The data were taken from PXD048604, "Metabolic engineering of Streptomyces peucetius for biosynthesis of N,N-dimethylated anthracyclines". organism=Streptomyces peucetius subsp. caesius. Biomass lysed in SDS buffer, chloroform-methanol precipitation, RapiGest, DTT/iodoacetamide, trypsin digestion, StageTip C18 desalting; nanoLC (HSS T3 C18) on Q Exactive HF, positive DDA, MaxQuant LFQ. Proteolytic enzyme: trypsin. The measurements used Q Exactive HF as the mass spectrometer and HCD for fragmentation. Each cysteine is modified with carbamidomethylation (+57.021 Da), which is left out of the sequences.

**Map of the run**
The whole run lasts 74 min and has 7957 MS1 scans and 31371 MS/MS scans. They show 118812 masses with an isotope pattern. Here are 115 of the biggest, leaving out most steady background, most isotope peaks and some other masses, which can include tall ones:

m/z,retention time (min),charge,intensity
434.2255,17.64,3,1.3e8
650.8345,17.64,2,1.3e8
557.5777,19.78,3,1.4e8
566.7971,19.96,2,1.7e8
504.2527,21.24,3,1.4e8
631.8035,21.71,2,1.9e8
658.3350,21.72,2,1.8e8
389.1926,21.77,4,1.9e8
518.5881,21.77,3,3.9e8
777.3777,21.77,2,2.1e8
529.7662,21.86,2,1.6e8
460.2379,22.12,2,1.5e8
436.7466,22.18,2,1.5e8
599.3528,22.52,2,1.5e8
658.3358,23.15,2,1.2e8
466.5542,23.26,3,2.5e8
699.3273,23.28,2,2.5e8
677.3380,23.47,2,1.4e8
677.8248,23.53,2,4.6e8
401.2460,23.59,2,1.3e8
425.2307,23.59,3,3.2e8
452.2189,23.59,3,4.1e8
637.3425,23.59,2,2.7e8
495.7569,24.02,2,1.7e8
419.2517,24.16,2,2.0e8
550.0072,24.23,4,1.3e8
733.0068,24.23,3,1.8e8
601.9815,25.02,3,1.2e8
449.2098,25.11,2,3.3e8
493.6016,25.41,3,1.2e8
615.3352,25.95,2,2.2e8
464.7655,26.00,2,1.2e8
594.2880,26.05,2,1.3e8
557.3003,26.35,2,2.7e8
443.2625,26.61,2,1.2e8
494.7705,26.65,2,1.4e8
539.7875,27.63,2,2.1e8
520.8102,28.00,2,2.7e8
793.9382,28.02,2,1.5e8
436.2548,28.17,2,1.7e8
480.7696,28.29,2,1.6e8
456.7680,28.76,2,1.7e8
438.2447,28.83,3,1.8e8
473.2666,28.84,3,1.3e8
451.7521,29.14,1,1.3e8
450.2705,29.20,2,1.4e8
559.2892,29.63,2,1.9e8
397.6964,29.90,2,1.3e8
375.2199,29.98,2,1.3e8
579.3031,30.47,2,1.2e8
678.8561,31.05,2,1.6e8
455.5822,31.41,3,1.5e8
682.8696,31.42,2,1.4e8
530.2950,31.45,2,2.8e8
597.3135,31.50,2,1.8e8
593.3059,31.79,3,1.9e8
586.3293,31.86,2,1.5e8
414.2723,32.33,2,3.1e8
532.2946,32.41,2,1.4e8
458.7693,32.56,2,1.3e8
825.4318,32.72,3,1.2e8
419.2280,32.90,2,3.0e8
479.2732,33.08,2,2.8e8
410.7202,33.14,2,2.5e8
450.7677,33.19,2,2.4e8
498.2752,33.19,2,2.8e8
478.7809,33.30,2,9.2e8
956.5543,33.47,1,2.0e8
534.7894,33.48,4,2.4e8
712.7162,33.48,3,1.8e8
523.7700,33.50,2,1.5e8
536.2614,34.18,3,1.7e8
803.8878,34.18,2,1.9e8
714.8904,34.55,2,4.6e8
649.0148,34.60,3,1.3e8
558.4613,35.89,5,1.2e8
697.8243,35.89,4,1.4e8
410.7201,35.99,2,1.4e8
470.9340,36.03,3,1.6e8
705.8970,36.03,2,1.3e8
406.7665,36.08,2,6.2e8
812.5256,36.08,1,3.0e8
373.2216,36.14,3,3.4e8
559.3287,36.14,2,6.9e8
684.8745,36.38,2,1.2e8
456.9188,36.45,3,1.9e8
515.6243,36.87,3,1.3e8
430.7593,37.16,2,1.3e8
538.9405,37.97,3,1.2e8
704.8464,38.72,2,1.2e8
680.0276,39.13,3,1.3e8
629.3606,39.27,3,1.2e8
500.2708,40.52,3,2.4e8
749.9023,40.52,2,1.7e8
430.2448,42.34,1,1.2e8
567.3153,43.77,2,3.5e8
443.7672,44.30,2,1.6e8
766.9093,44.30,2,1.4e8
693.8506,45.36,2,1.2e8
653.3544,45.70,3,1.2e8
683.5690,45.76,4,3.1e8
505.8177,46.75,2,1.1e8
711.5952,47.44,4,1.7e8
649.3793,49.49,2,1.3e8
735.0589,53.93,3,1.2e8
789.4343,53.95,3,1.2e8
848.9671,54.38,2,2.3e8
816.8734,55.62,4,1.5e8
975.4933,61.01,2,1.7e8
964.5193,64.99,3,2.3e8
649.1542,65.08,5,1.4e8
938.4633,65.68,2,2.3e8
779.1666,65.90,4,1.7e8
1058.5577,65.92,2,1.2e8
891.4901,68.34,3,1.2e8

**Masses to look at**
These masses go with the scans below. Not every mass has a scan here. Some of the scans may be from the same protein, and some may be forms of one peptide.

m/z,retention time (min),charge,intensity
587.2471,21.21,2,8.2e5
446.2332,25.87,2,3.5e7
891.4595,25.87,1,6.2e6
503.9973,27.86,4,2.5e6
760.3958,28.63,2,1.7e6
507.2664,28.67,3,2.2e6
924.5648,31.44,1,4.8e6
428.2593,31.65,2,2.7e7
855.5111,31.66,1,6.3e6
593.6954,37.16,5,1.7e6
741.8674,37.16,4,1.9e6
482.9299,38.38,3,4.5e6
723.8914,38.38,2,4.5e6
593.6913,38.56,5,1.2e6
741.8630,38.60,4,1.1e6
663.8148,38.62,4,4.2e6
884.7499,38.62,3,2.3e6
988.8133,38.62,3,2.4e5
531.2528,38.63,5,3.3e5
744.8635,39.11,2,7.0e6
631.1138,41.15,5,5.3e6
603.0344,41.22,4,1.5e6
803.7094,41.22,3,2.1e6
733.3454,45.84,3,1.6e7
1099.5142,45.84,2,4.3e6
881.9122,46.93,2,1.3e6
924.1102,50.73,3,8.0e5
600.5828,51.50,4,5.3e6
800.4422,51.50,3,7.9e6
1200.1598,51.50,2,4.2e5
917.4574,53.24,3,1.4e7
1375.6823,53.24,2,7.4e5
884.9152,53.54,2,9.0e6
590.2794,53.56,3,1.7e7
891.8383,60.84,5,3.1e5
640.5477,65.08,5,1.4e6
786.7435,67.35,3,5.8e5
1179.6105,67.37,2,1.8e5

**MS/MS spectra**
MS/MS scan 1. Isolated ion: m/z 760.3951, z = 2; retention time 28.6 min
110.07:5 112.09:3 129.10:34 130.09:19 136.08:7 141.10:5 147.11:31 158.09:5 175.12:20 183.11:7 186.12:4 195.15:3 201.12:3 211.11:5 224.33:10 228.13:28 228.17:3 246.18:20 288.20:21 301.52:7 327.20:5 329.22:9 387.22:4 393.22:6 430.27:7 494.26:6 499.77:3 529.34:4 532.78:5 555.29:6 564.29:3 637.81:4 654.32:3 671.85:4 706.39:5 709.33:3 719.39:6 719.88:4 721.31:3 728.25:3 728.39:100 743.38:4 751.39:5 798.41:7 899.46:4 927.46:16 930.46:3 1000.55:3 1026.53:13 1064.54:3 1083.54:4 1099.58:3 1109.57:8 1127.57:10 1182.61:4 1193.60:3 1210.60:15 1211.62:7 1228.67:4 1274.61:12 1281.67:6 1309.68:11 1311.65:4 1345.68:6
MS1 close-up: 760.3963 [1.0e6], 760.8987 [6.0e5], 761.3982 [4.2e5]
Possible sequences: {"LNVEARDEVTM(ox)VK": "very high, 99%"}
Explained peaks: 112.09 Imm-R-NH3, 129.10 y1-H2O, 130.09 y1-NH3, 147.11 y1, 211.11 b2-NH3, 228.13 b2, 228.17 y2-H2O, 246.18 y2, 327.20 b3, 329.22 y3-CH4SO, 393.22 y3, 430.27 y4-CH4SO, 494.26 y4, 532.78 y9++, 555.29 b10-H2O++, 564.29 b10++, 637.81 b11++, 728.39 p-CH4SO++, 751.39 p-H2O++, 798.41 b7, 899.46 a8, 927.46 b8, 1000.55 y9-CH4SO, 1026.53 b9, 1064.54 y9, 1099.58 a10, 1109.57 b10-H2O, 1127.57 b10, 1193.60 y10, 1274.61 b11, 1309.68 b12-CH4SO

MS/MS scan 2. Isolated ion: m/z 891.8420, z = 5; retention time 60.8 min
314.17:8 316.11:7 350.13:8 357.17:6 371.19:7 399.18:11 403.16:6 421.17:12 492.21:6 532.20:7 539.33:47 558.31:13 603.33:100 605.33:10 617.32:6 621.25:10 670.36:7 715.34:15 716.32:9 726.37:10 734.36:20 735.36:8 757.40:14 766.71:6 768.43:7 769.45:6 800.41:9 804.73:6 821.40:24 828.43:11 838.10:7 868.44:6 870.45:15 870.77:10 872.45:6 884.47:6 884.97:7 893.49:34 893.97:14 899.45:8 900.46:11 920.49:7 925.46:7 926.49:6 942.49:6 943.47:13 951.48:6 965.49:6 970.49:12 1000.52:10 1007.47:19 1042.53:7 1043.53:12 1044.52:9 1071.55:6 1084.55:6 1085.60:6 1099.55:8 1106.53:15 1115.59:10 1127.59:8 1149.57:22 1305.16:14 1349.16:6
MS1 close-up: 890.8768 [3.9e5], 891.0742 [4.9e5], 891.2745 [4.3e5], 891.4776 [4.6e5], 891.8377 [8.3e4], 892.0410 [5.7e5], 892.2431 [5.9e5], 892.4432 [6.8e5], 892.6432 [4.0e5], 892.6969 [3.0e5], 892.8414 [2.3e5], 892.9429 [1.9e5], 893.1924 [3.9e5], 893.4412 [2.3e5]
Possible sequences: no reliable match

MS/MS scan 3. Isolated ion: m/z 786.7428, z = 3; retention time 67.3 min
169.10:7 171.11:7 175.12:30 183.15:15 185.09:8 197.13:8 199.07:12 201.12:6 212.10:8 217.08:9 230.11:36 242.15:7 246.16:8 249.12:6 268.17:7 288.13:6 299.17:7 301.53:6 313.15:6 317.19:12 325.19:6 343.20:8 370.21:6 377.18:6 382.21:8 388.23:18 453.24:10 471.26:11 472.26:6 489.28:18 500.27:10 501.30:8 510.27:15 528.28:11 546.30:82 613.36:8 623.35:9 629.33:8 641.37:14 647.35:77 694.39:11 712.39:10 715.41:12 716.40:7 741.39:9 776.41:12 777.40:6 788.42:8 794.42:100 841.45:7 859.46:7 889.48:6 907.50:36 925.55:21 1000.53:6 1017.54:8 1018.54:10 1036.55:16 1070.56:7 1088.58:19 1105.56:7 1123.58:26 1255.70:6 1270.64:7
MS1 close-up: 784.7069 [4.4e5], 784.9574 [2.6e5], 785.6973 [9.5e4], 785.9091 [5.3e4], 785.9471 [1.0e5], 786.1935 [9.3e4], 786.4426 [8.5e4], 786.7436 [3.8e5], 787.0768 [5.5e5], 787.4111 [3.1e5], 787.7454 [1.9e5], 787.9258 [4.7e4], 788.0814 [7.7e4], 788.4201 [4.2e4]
Possible sequences: {"TGALGAGIAFTGAFSELFTGTAAAR": "very high, 99%"}
Explained peaks: 171.11 internal LG, 175.12 y1, 199.07 internal SE-H2O, 212.10 b3-H2O, 217.08 internal SE, 230.11 b3, 242.15 internal GAL, 246.16 y2, 249.12 internal FT, 299.17 internal GALG, 317.19 y3, 325.19 b4-H2O, 343.20 b4, 377.18 internal AFTG, 382.21 b5-H2O, 388.23 y4, 453.24 b6-H2O, 471.26 b6, 472.26 y5-NH3, 489.28 y5, 510.27 b7-H2O, 528.28 b7, 546.30 y6, 623.35 b8-H2O, 629.33 y7-H2O, 641.37 b8, 647.35 y7, 694.39 b9-H2O, 712.39 b9, 776.41 y8-H2O, 794.42 y8, 841.45 b10-H2O, 859.46 b10, 889.48 y9-H2O, 907.50 y9, 1017.54 b12, 1018.54 y10-H2O, 1036.55 y10, 1070.56 b13-H2O, 1088.58 b13, 1105.56 y11-H2O, 1123.58 y11, 1270.64 y12

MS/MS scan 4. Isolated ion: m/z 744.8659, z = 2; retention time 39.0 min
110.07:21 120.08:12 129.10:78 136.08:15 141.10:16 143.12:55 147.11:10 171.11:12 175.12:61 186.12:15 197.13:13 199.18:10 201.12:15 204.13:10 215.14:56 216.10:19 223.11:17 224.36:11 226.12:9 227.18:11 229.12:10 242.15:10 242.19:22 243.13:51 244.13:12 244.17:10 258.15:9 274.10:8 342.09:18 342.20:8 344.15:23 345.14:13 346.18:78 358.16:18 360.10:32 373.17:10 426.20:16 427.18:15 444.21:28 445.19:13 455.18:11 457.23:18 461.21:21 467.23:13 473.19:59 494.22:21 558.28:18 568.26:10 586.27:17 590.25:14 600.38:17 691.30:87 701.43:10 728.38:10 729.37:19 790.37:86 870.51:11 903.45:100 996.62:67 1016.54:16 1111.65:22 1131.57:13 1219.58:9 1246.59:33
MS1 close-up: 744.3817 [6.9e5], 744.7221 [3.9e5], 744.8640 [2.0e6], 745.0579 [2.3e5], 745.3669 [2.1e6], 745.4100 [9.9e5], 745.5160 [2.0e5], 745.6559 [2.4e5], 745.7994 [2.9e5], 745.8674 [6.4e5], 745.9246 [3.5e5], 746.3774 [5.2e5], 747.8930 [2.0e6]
Possible sequences: {"IEDDILVTEDGNR": "very high, 99%"}
Explained peaks: 175.12 y1, 199.18 internal IL-CO, 201.12 internal VT, 215.14 a2, 227.18 internal IL, 229.12 internal DI, 243.13 b2, 342.09 internal EDD-H2O, 342.20 internal DIL, 344.15 internal DDI, 346.18 y3, 358.16 b3, 360.10 internal EDD, 445.19 a4, 455.18 b4-H2O, 457.23 internal DDIL, 461.21 y4, 473.19 b4, 558.28 a5, 568.26 b5-H2O, 586.27 b5, 590.25 y5, 691.30 y6, 790.37 y7, 903.45 y8, 1016.54 y9, 1131.57 y10, 1246.59 y11
Looks chimeric with: SYKDPVVATQIIR [z=2] - 494.22 b4, 701.43 y6, 996.62 y9, 1111.65 y10

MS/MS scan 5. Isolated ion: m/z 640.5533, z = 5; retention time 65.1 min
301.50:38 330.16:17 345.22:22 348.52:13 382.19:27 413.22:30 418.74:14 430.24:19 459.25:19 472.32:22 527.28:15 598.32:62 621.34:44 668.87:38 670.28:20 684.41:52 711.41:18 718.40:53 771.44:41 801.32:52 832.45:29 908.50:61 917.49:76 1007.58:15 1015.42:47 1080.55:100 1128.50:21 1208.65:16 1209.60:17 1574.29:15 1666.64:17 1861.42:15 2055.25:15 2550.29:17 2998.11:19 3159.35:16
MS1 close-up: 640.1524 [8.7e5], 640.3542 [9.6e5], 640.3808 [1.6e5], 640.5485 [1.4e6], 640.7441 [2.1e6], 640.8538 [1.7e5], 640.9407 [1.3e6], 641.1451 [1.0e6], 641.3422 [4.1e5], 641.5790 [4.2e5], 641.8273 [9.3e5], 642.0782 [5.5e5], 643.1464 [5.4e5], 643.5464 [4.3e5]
Possible sequences: unidentified

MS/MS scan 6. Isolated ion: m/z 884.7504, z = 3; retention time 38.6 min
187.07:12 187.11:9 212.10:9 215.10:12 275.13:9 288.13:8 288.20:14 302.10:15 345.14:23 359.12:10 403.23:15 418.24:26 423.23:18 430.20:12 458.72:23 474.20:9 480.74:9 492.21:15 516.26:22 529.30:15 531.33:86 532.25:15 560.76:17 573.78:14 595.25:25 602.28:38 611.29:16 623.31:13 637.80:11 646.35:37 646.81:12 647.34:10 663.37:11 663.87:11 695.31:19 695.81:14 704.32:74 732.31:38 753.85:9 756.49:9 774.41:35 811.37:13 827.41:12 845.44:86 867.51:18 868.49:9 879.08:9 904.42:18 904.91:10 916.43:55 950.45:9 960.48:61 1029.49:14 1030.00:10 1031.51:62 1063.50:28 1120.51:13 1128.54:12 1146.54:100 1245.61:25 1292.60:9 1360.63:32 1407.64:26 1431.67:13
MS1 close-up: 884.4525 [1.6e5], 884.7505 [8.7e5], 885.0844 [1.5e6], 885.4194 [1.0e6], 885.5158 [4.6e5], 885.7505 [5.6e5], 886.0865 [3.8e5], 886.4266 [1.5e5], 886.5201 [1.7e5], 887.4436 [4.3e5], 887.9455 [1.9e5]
Possible sequences: {"N(deam)GEGVHHIAFGTADVDADAQDIRDK": "very high, 98%"}
From: Methylmalonyl-CoA epimerase (mce, A0ABY6IBQ7)
Explained peaks: 187.07 internal GE, 187.11 internal DV-CO, 215.10 internal DV, 275.13 internal HH, 302.10 b3, 345.14 internal GTAD, 359.12 b4, 418.24 y3, 423.23 y7++, 458.72 b9++, 480.74 y8++, 516.26 y9++, 531.33 y4, 532.25 b10++, 560.76 b11++, 573.78 y10++, 595.25 b6, 602.28 b12-H2O++, 611.29 b12++, 623.31 y11++, 637.80 b13-H2O++, 646.35 y5, 646.81 b13++, 695.31 b14-H2O++, 695.81 b14-NH3++, 704.32 b14++, 732.31 b7, 753.85 b15++, 774.41 y6, 811.37 b16++, 845.44 y7, 879.08 p-NH3+++, 904.42 y17++, 916.43 b9, 960.48 y8, 1029.49 y19++, 1031.51 y9, 1063.50 b10, 1120.51 b11, 1128.54 y10-H2O, 1146.54 y10, 1245.61 y11, 1292.60 b13, 1360.63 y12, 1407.64 b14, 1431.67 y13

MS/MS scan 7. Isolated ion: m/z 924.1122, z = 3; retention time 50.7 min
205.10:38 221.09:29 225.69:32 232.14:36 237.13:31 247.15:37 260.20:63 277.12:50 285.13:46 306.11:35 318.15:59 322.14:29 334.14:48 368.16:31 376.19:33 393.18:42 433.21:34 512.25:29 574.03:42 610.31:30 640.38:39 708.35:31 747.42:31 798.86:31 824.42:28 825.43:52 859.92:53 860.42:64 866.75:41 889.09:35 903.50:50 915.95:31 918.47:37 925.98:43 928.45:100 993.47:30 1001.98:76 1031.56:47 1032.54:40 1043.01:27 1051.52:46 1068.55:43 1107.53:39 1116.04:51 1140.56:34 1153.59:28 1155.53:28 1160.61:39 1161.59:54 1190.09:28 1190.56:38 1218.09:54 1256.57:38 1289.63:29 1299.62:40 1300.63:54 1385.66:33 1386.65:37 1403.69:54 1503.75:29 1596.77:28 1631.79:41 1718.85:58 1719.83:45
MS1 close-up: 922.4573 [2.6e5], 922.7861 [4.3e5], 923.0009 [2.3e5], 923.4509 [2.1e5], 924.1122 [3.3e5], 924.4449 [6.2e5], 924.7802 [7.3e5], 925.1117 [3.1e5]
Possible sequences: {"ATYGFEVFHSEVNEEQGVREAMLK": "very high, 99%"}
From: Methylmalonyl-CoA epimerase (mce, A0ABY6IBQ7)
Explained peaks: 205.10 internal GF, 221.09 internal YG, 247.15 internal VF, 260.20 y2, 277.12 internal FE, 285.13 internal FH, 318.15 b3-H2O, 322.14 internal TYG, 334.14 internal GFE, 368.16 internal YGF, 376.19 internal FEV, 393.18 b4, 747.42 y6, 859.92 y15++, 866.75 y22+++, 903.50 y8, 928.45 y16++, 993.47 y17-NH3++, 1001.98 y17++, 1031.56 y9, 1043.01 y18-NH3++, 1051.52 y18++, 1107.53 y19-NH3++, 1116.04 y19++, 1160.61 y10, 1190.56 b21++, 1218.09 y21++, 1289.63 y11, 1299.62 y22++, 1385.66 p++, 1386.65 y12-NH3, 1403.69 y12, 1631.79 y14, 1718.85 y15

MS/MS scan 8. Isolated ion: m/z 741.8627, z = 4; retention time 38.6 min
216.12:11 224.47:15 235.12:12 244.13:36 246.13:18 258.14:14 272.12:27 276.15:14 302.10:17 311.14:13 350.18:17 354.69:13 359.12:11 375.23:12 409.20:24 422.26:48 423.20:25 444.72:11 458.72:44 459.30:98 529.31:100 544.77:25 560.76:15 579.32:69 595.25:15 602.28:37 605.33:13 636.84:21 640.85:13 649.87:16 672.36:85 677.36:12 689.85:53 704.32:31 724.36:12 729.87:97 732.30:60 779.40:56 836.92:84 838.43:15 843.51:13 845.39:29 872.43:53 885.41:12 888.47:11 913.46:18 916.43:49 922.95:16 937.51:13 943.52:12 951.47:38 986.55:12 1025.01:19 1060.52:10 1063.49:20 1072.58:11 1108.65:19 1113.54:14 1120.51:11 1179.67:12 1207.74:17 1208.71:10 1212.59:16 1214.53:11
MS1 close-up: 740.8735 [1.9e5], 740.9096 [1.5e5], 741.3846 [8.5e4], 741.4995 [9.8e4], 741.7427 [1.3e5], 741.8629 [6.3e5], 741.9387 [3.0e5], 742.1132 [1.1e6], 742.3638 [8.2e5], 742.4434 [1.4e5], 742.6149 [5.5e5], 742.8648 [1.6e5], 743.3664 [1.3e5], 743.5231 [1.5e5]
Compared with scan 6, this peptide measures about 312.19 Da heavier. Shared peaks include scan 6's b6, b7, b9, b9++, b10, b11, b11++ and b14++. Moved by the same mass, divided by the ion's charge: scan 6's y4 to 843.51 (y7 here), y7++ to 579.32 (y10++ here), y8++ to 636.84 (y11++ here), y9++ to 672.36 (y12++ here), y10++ to 729.87 (y13++ here).
Possible sequences: {"N(deam)GEGVHHIAFGTADVDADAQDIRDKGVR": "very high, 98%"}
From: Methylmalonyl-CoA epimerase (mce, A0ABY6IBQ7)
Explained peaks: 244.13 internal DK, 302.10 b3, 359.12 b4, 422.26 y7++, 423.20 b8++, 458.72 b9++, 459.30 y4, 560.76 b11++, 579.32 y10++, 595.25 b6, 602.28 b12-H2O++, 636.84 y11++, 672.36 y12++, 704.32 b14++, 729.87 y13++, 732.30 b7, 779.40 y14++, 836.92 y15++, 843.51 y7, 845.39 b8, 872.43 y16++, 916.43 b9, 922.95 y17++, 951.47 y18++, 1025.01 y19++, 1060.52 y20++, 1063.49 b10, 1120.51 b11

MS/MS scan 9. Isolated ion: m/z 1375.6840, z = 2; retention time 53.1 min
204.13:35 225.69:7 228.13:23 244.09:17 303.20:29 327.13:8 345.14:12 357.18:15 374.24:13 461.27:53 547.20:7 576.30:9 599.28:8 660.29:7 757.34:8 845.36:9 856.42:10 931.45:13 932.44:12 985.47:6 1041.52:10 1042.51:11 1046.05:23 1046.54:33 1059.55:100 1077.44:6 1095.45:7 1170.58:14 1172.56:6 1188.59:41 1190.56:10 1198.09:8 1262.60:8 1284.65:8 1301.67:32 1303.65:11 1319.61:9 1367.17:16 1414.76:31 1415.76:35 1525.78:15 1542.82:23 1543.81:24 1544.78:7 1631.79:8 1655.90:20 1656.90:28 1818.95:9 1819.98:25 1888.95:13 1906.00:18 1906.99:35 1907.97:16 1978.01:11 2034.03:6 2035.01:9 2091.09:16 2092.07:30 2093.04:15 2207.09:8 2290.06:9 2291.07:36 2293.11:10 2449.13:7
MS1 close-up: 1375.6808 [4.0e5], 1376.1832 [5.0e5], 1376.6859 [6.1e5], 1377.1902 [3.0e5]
Possible sequences: {"INETSDGGASYLQLLEPTREDSAVGK": "very high, 99%"}
From: Methylmalonyl-CoA epimerase (mce, A0ABY6IBQ7)
Explained peaks: 204.13 y2, 228.13 b2, 244.09 internal NE, 303.20 y3, 327.13 internal NET-H2O, 345.14 internal NET, 357.18 b3, 374.24 y4, 461.27 y5, 576.30 y6, 599.28 internal PTRED, 660.29 b6, 845.36 b9, 1041.52 y10-H2O, 1042.51 y10-NH3, 1046.05 y20++, 1046.54 y20++ M+1, 1059.55 y10, 1077.44 b11-H2O, 1095.45 b11, 1170.58 y11-H2O, 1188.59 y11, 1284.65 y12-NH3, 1301.67 y12, 1367.17 p-NH3++, 1414.76 y13, 1415.76 y13 M+1, 1525.78 y14-NH3, 1542.82 y14, 1544.78 b15-H2O, 1655.90 y15, 1656.90 y15 M+1, 1818.95 y16, 1888.95 y17-NH3, 1906.00 y17, 1906.99 y17 M+1, 2034.03 y19, 2091.09 y20, 2290.06 b21, 2293.11 y22

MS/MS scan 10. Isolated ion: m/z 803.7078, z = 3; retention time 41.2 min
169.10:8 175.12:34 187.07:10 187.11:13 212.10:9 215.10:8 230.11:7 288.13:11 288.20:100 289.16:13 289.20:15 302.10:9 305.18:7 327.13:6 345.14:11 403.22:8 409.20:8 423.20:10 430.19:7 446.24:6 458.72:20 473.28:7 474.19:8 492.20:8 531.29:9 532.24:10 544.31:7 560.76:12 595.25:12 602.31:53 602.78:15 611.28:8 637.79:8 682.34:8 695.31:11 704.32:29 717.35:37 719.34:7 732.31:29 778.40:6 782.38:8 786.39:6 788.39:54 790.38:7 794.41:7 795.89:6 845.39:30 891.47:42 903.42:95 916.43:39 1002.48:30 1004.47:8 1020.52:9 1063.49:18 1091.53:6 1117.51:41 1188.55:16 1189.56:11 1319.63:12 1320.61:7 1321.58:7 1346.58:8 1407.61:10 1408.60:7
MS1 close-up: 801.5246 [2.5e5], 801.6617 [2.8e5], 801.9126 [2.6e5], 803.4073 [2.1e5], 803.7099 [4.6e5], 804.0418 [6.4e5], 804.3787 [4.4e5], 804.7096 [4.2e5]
Against scan 6, the neutral mass is about 243.13 Da lighter. The peaks in common include scan 6's b7, b9, b9++, b10, b11++, b12++, b14 and b14++. Moved by the same mass: that scan's y3 to 175.12 (y1 here), y4 to 288.20 (y2 here), y6 to 531.29 (y4 here), y8 to 717.35 (y6 here), y9 to 788.39 (y7 here).
Possible sequences: {"N(deam)GEGVHHIAFGTADVDADAQDIR": "high, 95%"}
From: Methylmalonyl-CoA epimerase (mce, A0ABY6IBQ7)
Explained peaks: 175.12 y1, 187.07 internal GE, 187.11 internal DV-CO, 212.10 internal GTA-H2O, 215.10 internal DV, 230.11 internal GTA, 288.20 y2, 302.10 b3, 345.14 internal GTAD, 423.20 b8++, 458.72 b9++, 531.29 y4, 560.76 b11++, 595.25 b6, 611.28 b12++, 695.31 b14-H2O++, 704.32 b14++, 717.35 y6, 732.31 b7, 788.39 y7, 845.39 b8, 903.42 y8, 916.43 b9, 1002.48 y9, 1063.49 b10, 1117.51 y10, 1188.55 y11, 1407.61 b14

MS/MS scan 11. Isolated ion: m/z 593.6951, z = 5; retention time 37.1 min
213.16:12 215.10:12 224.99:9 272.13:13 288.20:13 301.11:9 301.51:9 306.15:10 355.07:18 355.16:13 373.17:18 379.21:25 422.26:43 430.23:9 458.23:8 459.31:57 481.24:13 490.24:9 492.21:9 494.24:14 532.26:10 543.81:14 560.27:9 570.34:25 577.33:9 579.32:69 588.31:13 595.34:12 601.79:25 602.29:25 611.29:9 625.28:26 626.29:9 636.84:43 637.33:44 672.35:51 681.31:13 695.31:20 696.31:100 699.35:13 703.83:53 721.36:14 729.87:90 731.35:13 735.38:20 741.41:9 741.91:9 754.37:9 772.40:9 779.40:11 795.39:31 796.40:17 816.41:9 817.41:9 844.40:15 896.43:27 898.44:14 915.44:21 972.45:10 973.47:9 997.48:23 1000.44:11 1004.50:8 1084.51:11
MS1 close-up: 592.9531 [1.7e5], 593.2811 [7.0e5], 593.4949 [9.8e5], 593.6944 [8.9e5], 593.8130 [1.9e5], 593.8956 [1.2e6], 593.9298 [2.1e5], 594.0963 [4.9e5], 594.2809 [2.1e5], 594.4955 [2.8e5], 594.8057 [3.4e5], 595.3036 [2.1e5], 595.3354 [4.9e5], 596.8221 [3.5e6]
Possible sequences: {"NGEGVHHIAFGTADVDADAQDIRDKGVR with an M+1 precursor": "high, 90%"}
From: Methylmalonyl-CoA epimerase (mce, A0ABY6IBQ7)
Explained peaks: 215.10 internal DV, 301.11 b3, 306.15 internal FGT, 422.26 y7++, 458.23 b9++, 459.31 y4, 543.81 y9++, 560.27 b11++, 579.32 y10++, 601.79 b12-H2O++, 602.29 b12-H2O++ M+1, 636.84 y11++, 637.33 y11++ M+1, 672.35 y12++, 695.31 b14-NH3++, 703.83 b14++, 721.36 y13-NH3++, 729.87 y13++, 779.40 y14++, 816.41 a8, 817.41 a8 M+1, 844.40 b8, 915.44 b9

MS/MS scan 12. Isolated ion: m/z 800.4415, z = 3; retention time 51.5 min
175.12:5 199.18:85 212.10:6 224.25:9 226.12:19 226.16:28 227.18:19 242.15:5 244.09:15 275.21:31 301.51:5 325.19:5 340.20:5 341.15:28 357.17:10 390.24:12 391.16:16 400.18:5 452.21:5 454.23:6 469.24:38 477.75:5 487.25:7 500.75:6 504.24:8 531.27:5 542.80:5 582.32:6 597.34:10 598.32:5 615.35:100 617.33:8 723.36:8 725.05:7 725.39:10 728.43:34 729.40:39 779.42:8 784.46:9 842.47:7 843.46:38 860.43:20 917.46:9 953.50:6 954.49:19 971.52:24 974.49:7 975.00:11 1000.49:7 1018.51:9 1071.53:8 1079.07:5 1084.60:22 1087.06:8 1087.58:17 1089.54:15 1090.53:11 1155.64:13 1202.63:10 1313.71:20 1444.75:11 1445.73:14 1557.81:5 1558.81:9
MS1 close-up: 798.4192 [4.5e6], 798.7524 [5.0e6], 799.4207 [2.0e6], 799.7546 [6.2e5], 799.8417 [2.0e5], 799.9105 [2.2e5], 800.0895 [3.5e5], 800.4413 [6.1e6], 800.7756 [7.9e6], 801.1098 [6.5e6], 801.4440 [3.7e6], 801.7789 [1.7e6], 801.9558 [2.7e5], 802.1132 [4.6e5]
Possible sequences: {"LIPKNEFLMGTALQDLPQDKK": "very high, 99%"}
Explained peaks: 199.18 a2, 226.12 internal PQ, 226.16 internal PK, 227.18 b2, 242.15 internal LQ, 244.09 internal NE, 275.21 y2, 340.20 internal PKN, 341.15 internal PQD, 357.17 internal LQD, 390.24 y3, 391.16 internal NEF, 454.23 internal QDLP, 469.24 internal PKNE, 477.75 y8-NH3++, 504.24 internal NEFL, 542.80 y9++, 597.34 y5-H2O, 598.32 y5-NH3, 615.35 y5, 725.05 y19+++, 728.43 y6, 779.42 y14++, 842.47 b7, 843.46 y7, 953.50 y8-H2O, 954.49 y8-NH3, 971.52 y8, 974.49 y17++, 975.00 y17++ M+1, 1084.60 y9, 1087.06 y19++, 1155.64 y10, 1313.71 y12, 1444.75 y13, 1557.81 y14, 1558.81 y14 M+1

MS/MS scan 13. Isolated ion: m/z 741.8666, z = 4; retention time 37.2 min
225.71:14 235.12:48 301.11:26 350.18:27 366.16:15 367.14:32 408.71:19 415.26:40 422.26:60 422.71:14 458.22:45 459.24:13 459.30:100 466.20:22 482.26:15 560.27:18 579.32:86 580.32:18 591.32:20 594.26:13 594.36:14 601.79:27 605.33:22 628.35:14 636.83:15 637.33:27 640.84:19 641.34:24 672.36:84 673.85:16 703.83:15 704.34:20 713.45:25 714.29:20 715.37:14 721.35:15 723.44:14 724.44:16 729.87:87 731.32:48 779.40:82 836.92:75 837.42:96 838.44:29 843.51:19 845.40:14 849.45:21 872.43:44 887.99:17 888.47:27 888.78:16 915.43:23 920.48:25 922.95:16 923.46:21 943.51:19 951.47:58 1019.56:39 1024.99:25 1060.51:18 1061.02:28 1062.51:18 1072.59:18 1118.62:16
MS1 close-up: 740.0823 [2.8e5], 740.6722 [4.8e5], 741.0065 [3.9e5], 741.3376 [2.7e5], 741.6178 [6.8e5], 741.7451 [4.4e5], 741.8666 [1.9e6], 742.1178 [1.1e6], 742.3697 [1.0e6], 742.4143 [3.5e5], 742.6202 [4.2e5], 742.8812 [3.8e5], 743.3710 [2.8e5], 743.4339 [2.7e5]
Possible sequences: {"NGEGVHHIAFGTADVDADAQDIRDKGVR with an M+1 precursor": "very high, 99%"}
From: Methylmalonyl-CoA epimerase (mce, A0ABY6IBQ7)
Explained peaks: 301.11 b3, 366.16 b7++, 422.26 y7++, 422.71 b8++, 458.22 b9++, 459.30 y4, 560.27 b11++, 579.32 y10++, 594.26 b6, 601.79 b12-H2O++, 636.83 y11++, 637.33 y11++ M+1, 672.36 y12++, 703.83 b14++, 704.34 b14++ M+1, 714.29 b7-NH3, 721.35 y13-NH3++, 729.87 y13++, 731.32 b7, 779.40 y14++, 836.92 y15++, 837.42 y15++ M+1, 843.51 y7, 872.43 y16++, 915.43 b9, 922.95 y17++, 951.47 y18++, 1024.99 y19++, 1060.51 y20++, 1061.02 y20++ M+1, 1062.51 b10

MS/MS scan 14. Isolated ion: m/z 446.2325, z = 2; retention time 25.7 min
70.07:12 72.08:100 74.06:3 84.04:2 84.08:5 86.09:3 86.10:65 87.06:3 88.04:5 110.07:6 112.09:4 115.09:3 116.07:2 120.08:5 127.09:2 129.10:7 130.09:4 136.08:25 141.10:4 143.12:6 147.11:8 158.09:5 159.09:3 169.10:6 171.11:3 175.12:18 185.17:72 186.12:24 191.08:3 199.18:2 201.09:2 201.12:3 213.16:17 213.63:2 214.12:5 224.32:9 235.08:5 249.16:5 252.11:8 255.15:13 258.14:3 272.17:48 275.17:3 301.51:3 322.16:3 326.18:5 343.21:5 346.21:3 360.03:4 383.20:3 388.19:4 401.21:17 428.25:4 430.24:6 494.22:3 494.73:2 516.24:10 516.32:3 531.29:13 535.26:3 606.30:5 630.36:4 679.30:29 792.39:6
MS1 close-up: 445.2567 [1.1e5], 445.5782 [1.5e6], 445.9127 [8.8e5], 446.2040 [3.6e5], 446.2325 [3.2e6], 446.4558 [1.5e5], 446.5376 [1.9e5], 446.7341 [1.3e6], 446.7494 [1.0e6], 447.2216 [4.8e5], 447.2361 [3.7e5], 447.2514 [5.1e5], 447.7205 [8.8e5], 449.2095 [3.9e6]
Possible sequences: {"VLYDEPR": "very high, 99%"}
From: Methylmalonyl-CoA epimerase (mce, A0ABY6IBQ7)
Explained peaks: 70.07 Imm-P, 72.08 Imm-V, 84.04 Imm-E-H2O, 86.10 Imm-L/I, 88.04 Imm-D, 112.09 Imm-R-NH3, 136.08 Imm-Y, 158.09 y1-NH3, 175.12 y1, 185.17 a2, 213.16 b2, 255.15 y2-NH3, 272.17 y2, 383.20 y3-H2O, 388.19 y6-NH3++, 401.21 y3, 516.24 y4, 679.30 y5, 792.39 y6

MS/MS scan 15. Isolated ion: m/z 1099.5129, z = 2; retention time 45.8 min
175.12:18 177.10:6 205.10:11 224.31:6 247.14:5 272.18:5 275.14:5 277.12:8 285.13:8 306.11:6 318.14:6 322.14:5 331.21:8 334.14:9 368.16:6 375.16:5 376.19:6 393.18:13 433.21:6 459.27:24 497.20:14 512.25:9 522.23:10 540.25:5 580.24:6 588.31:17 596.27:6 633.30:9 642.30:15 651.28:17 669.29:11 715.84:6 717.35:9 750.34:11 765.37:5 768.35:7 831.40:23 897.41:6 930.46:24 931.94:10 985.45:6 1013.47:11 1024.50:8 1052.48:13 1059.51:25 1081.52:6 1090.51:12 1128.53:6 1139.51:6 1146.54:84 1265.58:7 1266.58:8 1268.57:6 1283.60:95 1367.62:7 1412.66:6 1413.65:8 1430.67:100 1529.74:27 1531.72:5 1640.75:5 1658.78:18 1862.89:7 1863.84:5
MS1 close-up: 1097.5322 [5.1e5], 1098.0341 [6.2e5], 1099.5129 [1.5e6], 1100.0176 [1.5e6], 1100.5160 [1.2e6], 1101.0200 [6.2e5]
Against scan 7, this peptide measures about 572.30 Da lighter. The peaks in common include that scan's b4. Moved by the same mass: that scan's y6 to 175.12 (y1 here), y10 to 588.31 (y5 here), y12 to 831.40 (y7 here), y14 to 1059.51 (y9 here), y15 to 1146.54 (y10 here).
Possible sequences: {"ATYGFEVFHSEVNEEQGVR": "very high, 99%"}
From: Methylmalonyl-CoA epimerase (mce, A0ABY6IBQ7)
Explained peaks: 175.12 y1, 177.10 internal GF-CO, 205.10 internal GF, 247.14 internal VF, 277.12 internal FE, 285.13 internal FH, 318.14 b3-H2O, 322.14 internal TYG, 331.21 y3, 334.14 internal GFE, 368.16 internal YGF, 375.16 b4-H2O, 376.19 internal FEV, 393.18 b4, 433.21 internal GFEV, 459.27 y4, 497.20 internal YGFE, 512.25 a5, 522.23 b5-H2O, 540.25 b5, 588.31 y5, 633.30 y11-H2O++, 642.30 y11++, 651.28 b6-H2O, 669.29 b6, 715.84 y12++, 717.35 y6, 750.34 b7-H2O, 765.37 y13++, 768.35 b7, 831.40 y7, 897.41 b8-H2O, 930.46 y8, 931.94 y16++, 1013.47 y17++, 1024.50 a9, 1052.48 b9, 1059.51 y9, 1090.51 p-H2O++, 1128.53 y10-H2O, 1139.51 b10, 1146.54 y10, 1265.58 y11-H2O, 1266.58 y11-NH3, 1268.57 b11, 1283.60 y11, 1367.62 b12, 1412.66 y12-H2O, 1413.65 y12-NH3, 1430.67 y12, 1529.74 y13, 1658.78 y14

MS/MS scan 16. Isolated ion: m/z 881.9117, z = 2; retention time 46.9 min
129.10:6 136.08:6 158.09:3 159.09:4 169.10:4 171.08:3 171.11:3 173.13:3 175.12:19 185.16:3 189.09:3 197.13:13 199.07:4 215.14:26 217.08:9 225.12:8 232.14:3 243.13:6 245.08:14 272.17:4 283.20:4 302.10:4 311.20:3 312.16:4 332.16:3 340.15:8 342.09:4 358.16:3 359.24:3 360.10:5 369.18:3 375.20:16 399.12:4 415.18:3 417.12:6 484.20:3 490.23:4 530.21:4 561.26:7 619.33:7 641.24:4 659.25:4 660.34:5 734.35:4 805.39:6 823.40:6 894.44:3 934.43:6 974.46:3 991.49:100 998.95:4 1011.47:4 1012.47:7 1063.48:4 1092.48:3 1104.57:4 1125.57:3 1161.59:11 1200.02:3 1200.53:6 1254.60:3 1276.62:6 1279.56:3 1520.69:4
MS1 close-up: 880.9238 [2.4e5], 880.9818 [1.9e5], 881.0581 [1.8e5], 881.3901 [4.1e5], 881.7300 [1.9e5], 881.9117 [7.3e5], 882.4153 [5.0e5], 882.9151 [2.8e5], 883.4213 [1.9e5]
Possible sequences: {"EIDEDGLPAYVADGE(me)R": "high, 85%"}
Explained peaks: 136.08 Imm-Y, 158.09 y1-NH3, 169.10 internal PA, 171.11 internal GL, 175.12 y1, 215.14 a2, 217.08 internal DE-CO, 225.12 b2-H2O, 243.13 b2, 245.08 internal DE, 302.10 internal EDG, 332.16 internal PAY, 340.15 b3-H2O, 342.09 internal DED-H2O, 358.16 b3, 360.10 internal DED, 375.20 y3, 415.18 internal EDGL, 417.12 internal DEDG, 490.23 y4, 561.26 y5, 641.24 b6-H2O, 659.25 b6, 660.34 y6, 805.39 y7-H2O, 823.40 y7, 894.44 y8, 974.46 y9-NH3, 991.49 y9, 1104.57 y10, 1161.59 y11, 1276.62 y12, 1520.69 y14

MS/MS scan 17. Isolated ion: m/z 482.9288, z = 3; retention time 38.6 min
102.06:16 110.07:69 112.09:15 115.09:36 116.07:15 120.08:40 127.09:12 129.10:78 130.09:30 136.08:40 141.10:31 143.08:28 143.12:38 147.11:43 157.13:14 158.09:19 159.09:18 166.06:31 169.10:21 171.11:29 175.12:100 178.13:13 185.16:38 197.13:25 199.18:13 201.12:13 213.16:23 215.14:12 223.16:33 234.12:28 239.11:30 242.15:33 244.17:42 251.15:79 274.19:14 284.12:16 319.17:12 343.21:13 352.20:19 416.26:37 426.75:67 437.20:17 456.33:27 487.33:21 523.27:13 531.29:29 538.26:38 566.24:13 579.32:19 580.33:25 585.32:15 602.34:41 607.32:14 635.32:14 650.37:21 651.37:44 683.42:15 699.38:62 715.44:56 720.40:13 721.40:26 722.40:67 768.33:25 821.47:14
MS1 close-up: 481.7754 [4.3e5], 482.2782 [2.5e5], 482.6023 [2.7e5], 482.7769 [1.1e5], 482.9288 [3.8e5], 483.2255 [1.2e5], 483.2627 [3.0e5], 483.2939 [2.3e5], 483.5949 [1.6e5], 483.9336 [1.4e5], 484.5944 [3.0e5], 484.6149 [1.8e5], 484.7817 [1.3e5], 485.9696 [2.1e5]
Possible sequences: {"THLGEPLPADLGAR": "very high, 99%"}
Explained peaks: 102.06 Imm-E, 110.07 Imm-H, 112.09 Imm-R-NH3, 158.09 y1-NH3, 175.12 y1, 239.11 b2, 284.12 internal GEP, 352.20 b3, 416.26 y4, 531.29 y5, 538.26 b5, 607.32 a6, 635.32 b6, 699.38 y7
Looks chimeric with: AAVAAFIGSR [z=2] - 143.08 b2, 242.15 b3, 319.17 y3, 579.32 y5, 650.37 y6, 721.40 y7

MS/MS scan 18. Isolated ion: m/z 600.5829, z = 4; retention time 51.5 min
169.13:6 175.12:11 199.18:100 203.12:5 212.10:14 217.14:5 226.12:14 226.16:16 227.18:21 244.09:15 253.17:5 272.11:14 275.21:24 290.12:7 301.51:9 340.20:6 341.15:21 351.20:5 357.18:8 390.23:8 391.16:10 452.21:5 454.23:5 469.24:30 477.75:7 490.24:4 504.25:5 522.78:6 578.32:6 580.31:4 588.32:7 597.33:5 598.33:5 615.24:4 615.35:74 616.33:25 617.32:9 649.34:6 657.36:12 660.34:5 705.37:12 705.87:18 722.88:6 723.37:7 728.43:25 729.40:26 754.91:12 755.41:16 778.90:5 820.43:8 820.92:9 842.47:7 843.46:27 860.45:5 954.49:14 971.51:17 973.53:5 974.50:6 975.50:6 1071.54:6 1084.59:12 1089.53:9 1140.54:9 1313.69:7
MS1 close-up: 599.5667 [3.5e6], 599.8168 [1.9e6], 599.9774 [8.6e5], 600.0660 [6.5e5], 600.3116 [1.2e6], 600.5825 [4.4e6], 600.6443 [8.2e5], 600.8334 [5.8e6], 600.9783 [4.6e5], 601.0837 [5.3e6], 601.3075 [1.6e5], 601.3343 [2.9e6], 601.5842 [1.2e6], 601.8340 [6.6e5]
The same neutral mass as scan 12, in a different charge state and at about the same time. Recurring here: that scan's y3, y5, y6, y7, y8, y9, y12 and y17++.
Possible sequences: {"LIPKNEFLMGTALQDLPQDKK": "very high, 99%"}
Explained peaks: 199.18 a2, 226.12 internal PQ, 226.16 internal PK, 227.18 b2, 244.09 internal NE, 272.11 internal MGT-H2O, 275.21 y2, 290.12 internal MGT, 340.20 internal PKN, 341.15 internal PQD, 357.18 internal LQD, 390.23 y3, 391.16 internal NEF, 454.23 internal QDLP, 469.24 internal PKNE, 477.75 y8-NH3++, 504.25 internal NEFL, 578.32 y10++, 597.33 y5-H2O, 598.33 y5-NH3, 615.35 y5, 657.36 y12++, 722.88 y13++, 728.43 y6, 842.47 b7, 843.46 y7, 954.49 y8-NH3, 971.51 y8, 974.50 y17++, 1084.59 y9, 1313.69 y12

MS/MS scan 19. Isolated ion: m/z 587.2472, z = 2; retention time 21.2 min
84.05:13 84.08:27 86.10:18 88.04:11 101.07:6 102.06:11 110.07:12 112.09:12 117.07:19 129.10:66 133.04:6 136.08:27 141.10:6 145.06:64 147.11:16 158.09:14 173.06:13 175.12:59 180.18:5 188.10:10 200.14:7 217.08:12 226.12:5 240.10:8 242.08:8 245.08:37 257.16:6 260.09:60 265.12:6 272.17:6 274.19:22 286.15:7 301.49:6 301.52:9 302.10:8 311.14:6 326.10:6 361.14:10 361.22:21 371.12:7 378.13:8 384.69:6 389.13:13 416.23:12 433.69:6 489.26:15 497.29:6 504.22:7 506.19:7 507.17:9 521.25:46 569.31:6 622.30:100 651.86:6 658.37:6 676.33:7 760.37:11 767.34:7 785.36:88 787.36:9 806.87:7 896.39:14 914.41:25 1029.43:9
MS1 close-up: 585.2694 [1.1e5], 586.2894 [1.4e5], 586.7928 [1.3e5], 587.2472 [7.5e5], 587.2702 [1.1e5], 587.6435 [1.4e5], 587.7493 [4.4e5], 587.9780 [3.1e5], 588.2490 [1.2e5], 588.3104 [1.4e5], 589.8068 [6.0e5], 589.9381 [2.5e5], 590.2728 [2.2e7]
Possible sequences: {"SGDEYTCSVR": "very high, 99%"}
Explained peaks: 84.05 Imm-E-H2O, 88.04 Imm-D, 102.06 Imm-E, 112.09 Imm-R-NH3, 117.07 a2, 133.04 Imm-C(cam), 136.08 Imm-Y, 145.06 b2, 158.09 y1-NH3, 173.06 internal GD, 175.12 y1, 217.08 internal DE-CO, 242.08 b3-H2O, 245.08 internal DE, 257.16 y2-NH3, 260.09 b3, 265.12 internal YT, 274.19 y2, 302.10 internal GDE, 361.14 a4, 361.22 y3, 371.12 b4-H2O, 389.13 b4, 504.22 y4-NH3, 521.25 y4, 622.30 y5, 785.36 y6, 896.39 y7-H2O, 914.41 y7, 1029.43 y8

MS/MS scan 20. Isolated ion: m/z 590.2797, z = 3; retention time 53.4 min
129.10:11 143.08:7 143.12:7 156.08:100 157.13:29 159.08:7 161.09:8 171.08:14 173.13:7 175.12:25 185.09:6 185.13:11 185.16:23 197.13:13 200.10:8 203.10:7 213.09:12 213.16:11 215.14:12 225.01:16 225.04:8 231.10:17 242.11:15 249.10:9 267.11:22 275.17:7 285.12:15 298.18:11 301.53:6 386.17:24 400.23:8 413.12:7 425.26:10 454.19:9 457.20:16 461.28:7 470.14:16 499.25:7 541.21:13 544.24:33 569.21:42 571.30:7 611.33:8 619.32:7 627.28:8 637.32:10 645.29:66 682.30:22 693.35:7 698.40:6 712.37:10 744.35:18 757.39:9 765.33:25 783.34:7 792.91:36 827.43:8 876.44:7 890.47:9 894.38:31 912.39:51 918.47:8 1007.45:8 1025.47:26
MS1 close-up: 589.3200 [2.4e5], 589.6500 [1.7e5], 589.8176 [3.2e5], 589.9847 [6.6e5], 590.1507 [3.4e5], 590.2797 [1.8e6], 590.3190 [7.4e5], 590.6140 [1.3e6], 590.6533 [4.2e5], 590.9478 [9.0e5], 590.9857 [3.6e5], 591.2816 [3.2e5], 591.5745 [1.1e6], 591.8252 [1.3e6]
Possible sequences: {"DCHGVLTELVTSATEH": "very high, 99%"}
From: Methylmalonyl-CoA epimerase (mce, A0ABY6IBQ7)
Explained peaks: 156.08 y1, 159.08 internal SA, 185.16 internal VL-CO, 197.13 internal LT-H2O, 203.10 internal TE-CO, 213.09 internal TE-H2O, 213.16 internal VL, 215.14 internal LT, 231.10 internal TE, 267.11 y2-H2O, 285.12 y2, 386.17 y3, 413.12 b3, 454.19 internal CHGV, 457.20 y4, 470.14 b4, 544.24 y5, 569.21 b5, 627.28 y6-H2O, 645.29 y6, 682.30 b6, 744.35 y7, 765.33 b7-H2O, 783.34 b7, 894.38 b8-H2O, 912.39 b8, 1025.47 b9

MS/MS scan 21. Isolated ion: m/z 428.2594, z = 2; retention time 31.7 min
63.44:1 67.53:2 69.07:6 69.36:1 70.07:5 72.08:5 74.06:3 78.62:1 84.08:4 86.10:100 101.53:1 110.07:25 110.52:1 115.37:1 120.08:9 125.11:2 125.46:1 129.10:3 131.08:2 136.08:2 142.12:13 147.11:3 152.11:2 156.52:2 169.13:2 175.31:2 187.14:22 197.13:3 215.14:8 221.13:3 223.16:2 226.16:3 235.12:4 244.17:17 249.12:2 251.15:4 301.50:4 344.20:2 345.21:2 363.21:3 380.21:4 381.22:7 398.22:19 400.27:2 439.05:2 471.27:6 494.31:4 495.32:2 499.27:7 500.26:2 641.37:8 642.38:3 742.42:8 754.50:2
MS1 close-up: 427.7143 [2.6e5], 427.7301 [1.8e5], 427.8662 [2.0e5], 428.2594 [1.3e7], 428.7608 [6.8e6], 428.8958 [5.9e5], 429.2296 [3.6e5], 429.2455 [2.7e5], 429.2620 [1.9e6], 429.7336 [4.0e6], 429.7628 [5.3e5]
Possible sequences: {"ITFLHPK": "very high, 99%"}
From: Methylmalonyl-CoA epimerase (mce, A0ABY6IBQ7)
Explained peaks: 70.07 Imm-P, 74.06 Imm-T, 84.08 Imm-K-NH3, 86.10 Imm-L/I, 110.07 Imm-H, 120.08 Imm-F, 129.10 y1-H2O, 147.11 y1, 187.14 a2, 197.13 b2-H2O, 215.14 b2, 221.13 internal TF-CO, 223.16 internal LH-CO, 226.16 y2-H2O, 235.12 internal HP, 244.17 y2, 249.12 internal TF, 251.15 internal LH, 344.20 b3-H2O, 363.21 y3-H2O, 381.22 y3, 398.22 internal FLH, 494.31 y4, 641.37 y5, 742.42 y6

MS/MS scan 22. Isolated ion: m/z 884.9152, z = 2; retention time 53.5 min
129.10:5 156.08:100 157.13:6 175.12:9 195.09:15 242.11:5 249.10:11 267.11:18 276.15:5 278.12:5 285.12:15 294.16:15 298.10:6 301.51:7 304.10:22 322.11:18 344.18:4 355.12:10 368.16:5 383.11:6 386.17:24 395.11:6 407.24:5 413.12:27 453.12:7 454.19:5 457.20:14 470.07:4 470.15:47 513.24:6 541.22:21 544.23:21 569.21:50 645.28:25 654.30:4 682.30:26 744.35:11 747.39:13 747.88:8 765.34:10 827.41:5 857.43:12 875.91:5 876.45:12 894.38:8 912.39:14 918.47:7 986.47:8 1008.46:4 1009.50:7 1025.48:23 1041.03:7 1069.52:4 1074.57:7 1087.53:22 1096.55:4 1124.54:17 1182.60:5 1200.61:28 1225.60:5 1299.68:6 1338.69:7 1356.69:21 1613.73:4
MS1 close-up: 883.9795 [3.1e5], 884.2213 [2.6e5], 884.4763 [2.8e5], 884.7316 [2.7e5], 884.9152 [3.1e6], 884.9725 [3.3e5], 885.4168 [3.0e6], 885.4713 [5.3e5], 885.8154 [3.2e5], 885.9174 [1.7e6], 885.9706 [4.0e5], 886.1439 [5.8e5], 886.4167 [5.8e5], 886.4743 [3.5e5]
The same neutral mass as scan 20, at another charge and at about the same time. Recurring here: scan 20's b9, y1, y2, y3, y4, y5, y6 and y7.
Possible sequences: {"DCHGVLTELVTSATEH": "very high, 99%"}
From: Methylmalonyl-CoA epimerase (mce, A0ABY6IBQ7)
Explained peaks: 156.08 y1, 195.09 internal HG, 267.11 y2-H2O, 285.12 y2, 294.16 internal HGV, 298.10 internal CH, 344.18 internal LTE, 355.12 internal CHG, 368.16 y3-H2O, 386.17 y3, 395.11 b3-H2O, 407.24 internal HGVL, 413.12 b3, 454.19 internal CHGV, 457.20 y4, 470.15 b4, 513.24 b9++, 541.22 a5, 544.23 y5, 569.21 b5, 645.28 y6, 654.30 a6, 682.30 b6, 744.35 y7, 747.39 y14++, 765.34 b7-H2O, 827.41 y15++, 857.43 y8, 875.91 p-H2O++, 894.38 b8-H2O, 912.39 b8, 986.47 y9, 1025.48 b9, 1069.52 y10-H2O, 1087.53 y10, 1124.54 b10, 1182.60 y11-H2O, 1200.61 y11, 1225.60 b11, 1299.68 y12, 1338.69 y13-H2O, 1356.69 y13, 1613.73 b15

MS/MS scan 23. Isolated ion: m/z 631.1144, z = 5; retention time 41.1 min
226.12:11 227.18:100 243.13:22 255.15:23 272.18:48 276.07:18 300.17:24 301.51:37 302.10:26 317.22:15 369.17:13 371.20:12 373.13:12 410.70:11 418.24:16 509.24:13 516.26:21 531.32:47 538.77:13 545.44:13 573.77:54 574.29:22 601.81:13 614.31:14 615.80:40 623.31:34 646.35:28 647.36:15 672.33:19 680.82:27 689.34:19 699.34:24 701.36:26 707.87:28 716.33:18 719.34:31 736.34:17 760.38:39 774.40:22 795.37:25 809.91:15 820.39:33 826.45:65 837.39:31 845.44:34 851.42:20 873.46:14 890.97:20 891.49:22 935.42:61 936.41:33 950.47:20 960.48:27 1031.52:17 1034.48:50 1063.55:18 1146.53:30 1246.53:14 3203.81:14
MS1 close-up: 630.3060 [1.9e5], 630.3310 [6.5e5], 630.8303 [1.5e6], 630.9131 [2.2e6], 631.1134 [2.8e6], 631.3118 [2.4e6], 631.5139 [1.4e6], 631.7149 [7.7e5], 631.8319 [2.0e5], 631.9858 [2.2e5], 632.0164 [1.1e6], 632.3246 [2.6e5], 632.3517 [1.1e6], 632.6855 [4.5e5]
Possible sequences: {"WLAKN(deam)GEGVHHIAFGTADVDADAQDIRDK with an M+1 precursor": "high, 90%"}
From: Methylmalonyl-CoA epimerase (mce, A0ABY6IBQ7)
Explained peaks: 272.18 a2, 300.17 b2, 302.10 internal N(deam)GE, 371.20 b3, 373.13 internal DADA, 418.24 y3, 516.26 y9++, 531.32 y4, 538.77 b10-NH3++, 573.77 y10++, 614.31 y11-H2O++, 615.80 b11++, 623.31 y11++, 646.35 y5, 680.82 y12++, 699.34 b13-NH3++, 707.87 b13++, 716.33 y13++, 774.40 y6, 795.37 y15++, 809.91 b15++, 845.44 y7, 851.42 b16-H2O++, 960.48 y8, 1031.52 y9, 1146.53 y10

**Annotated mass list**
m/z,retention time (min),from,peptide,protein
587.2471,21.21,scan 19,SGDEYTCSVR,-
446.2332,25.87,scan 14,VLYDEPR,mce
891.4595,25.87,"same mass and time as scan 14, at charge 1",VLYDEPR,mce
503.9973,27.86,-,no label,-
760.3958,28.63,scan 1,LNVEARDEVTM(ox)VK,-
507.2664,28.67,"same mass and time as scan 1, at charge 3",LNVEARDEVTM(ox)VK,-
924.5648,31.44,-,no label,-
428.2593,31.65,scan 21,ITFLHPK,mce
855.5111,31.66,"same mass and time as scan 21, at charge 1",ITFLHPK,mce
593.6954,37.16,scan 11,NGEGVHHIAFGTADVDADAQDIRDKGVR with an M+1 precursor,mce
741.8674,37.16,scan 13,NGEGVHHIAFGTADVDADAQDIRDKGVR with an M+1 precursor,mce
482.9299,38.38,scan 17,THLGEPLPADLGAR,-
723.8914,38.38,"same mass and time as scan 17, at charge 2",THLGEPLPADLGAR,-
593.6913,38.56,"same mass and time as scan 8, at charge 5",N(deam)GEGVHHIAFGTADVDADAQDIRDKGVR,mce
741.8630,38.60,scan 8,N(deam)GEGVHHIAFGTADVDADAQDIRDKGVR,mce
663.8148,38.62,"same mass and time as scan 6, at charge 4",N(deam)GEGVHHIAFGTADVDADAQDIRDK,mce
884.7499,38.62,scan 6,N(deam)GEGVHHIAFGTADVDADAQDIRDK,mce
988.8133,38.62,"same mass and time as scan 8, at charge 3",N(deam)GEGVHHIAFGTADVDADAQDIRDKGVR,mce
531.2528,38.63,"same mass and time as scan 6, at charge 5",N(deam)GEGVHHIAFGTADVDADAQDIRDK,mce
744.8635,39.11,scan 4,IEDDILVTEDGNR,-
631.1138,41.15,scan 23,WLAKN(deam)GEGVHHIAFGTADVDADAQDIRDK with an M+1 precursor,mce
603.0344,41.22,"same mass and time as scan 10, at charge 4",N(deam)GEGVHHIAFGTADVDADAQDIR,mce
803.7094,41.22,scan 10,N(deam)GEGVHHIAFGTADVDADAQDIR,mce
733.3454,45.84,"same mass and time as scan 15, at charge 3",ATYGFEVFHSEVNEEQGVR,mce
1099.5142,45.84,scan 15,ATYGFEVFHSEVNEEQGVR,mce
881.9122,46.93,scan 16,EIDEDGLPAYVADGE(me)R,-
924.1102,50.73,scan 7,ATYGFEVFHSEVNEEQGVREAMLK,mce
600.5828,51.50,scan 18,LIPKNEFLMGTALQDLPQDKK,-
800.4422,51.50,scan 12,LIPKNEFLMGTALQDLPQDKK,-
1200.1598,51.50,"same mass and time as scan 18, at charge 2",LIPKNEFLMGTALQDLPQDKK,-
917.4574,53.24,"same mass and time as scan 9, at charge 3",INETSDGGASYLQLLEPTREDSAVGK,mce
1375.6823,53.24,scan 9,INETSDGGASYLQLLEPTREDSAVGK,mce
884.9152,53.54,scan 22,DCHGVLTELVTSATEH,mce
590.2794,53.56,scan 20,DCHGVLTELVTSATEH,mce
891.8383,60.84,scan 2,no label,-
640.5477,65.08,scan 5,no label,-
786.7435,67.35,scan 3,TGALGAGIAFTGAFSELFTGTAAAR,-
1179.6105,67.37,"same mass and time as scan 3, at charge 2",TGALGAGIAFTGAFSELFTGTAAAR,-

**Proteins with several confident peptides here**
- Scans 6, 7, 8, 9, 10, 11, 13, 14, 15, 20, 21, 22 and 23: 10 peptides of Methylmalonyl-CoA epimerase (mce, A0ABY6IBQ7). These scans cover residues 24-112 and 120-142 of its 142 residues.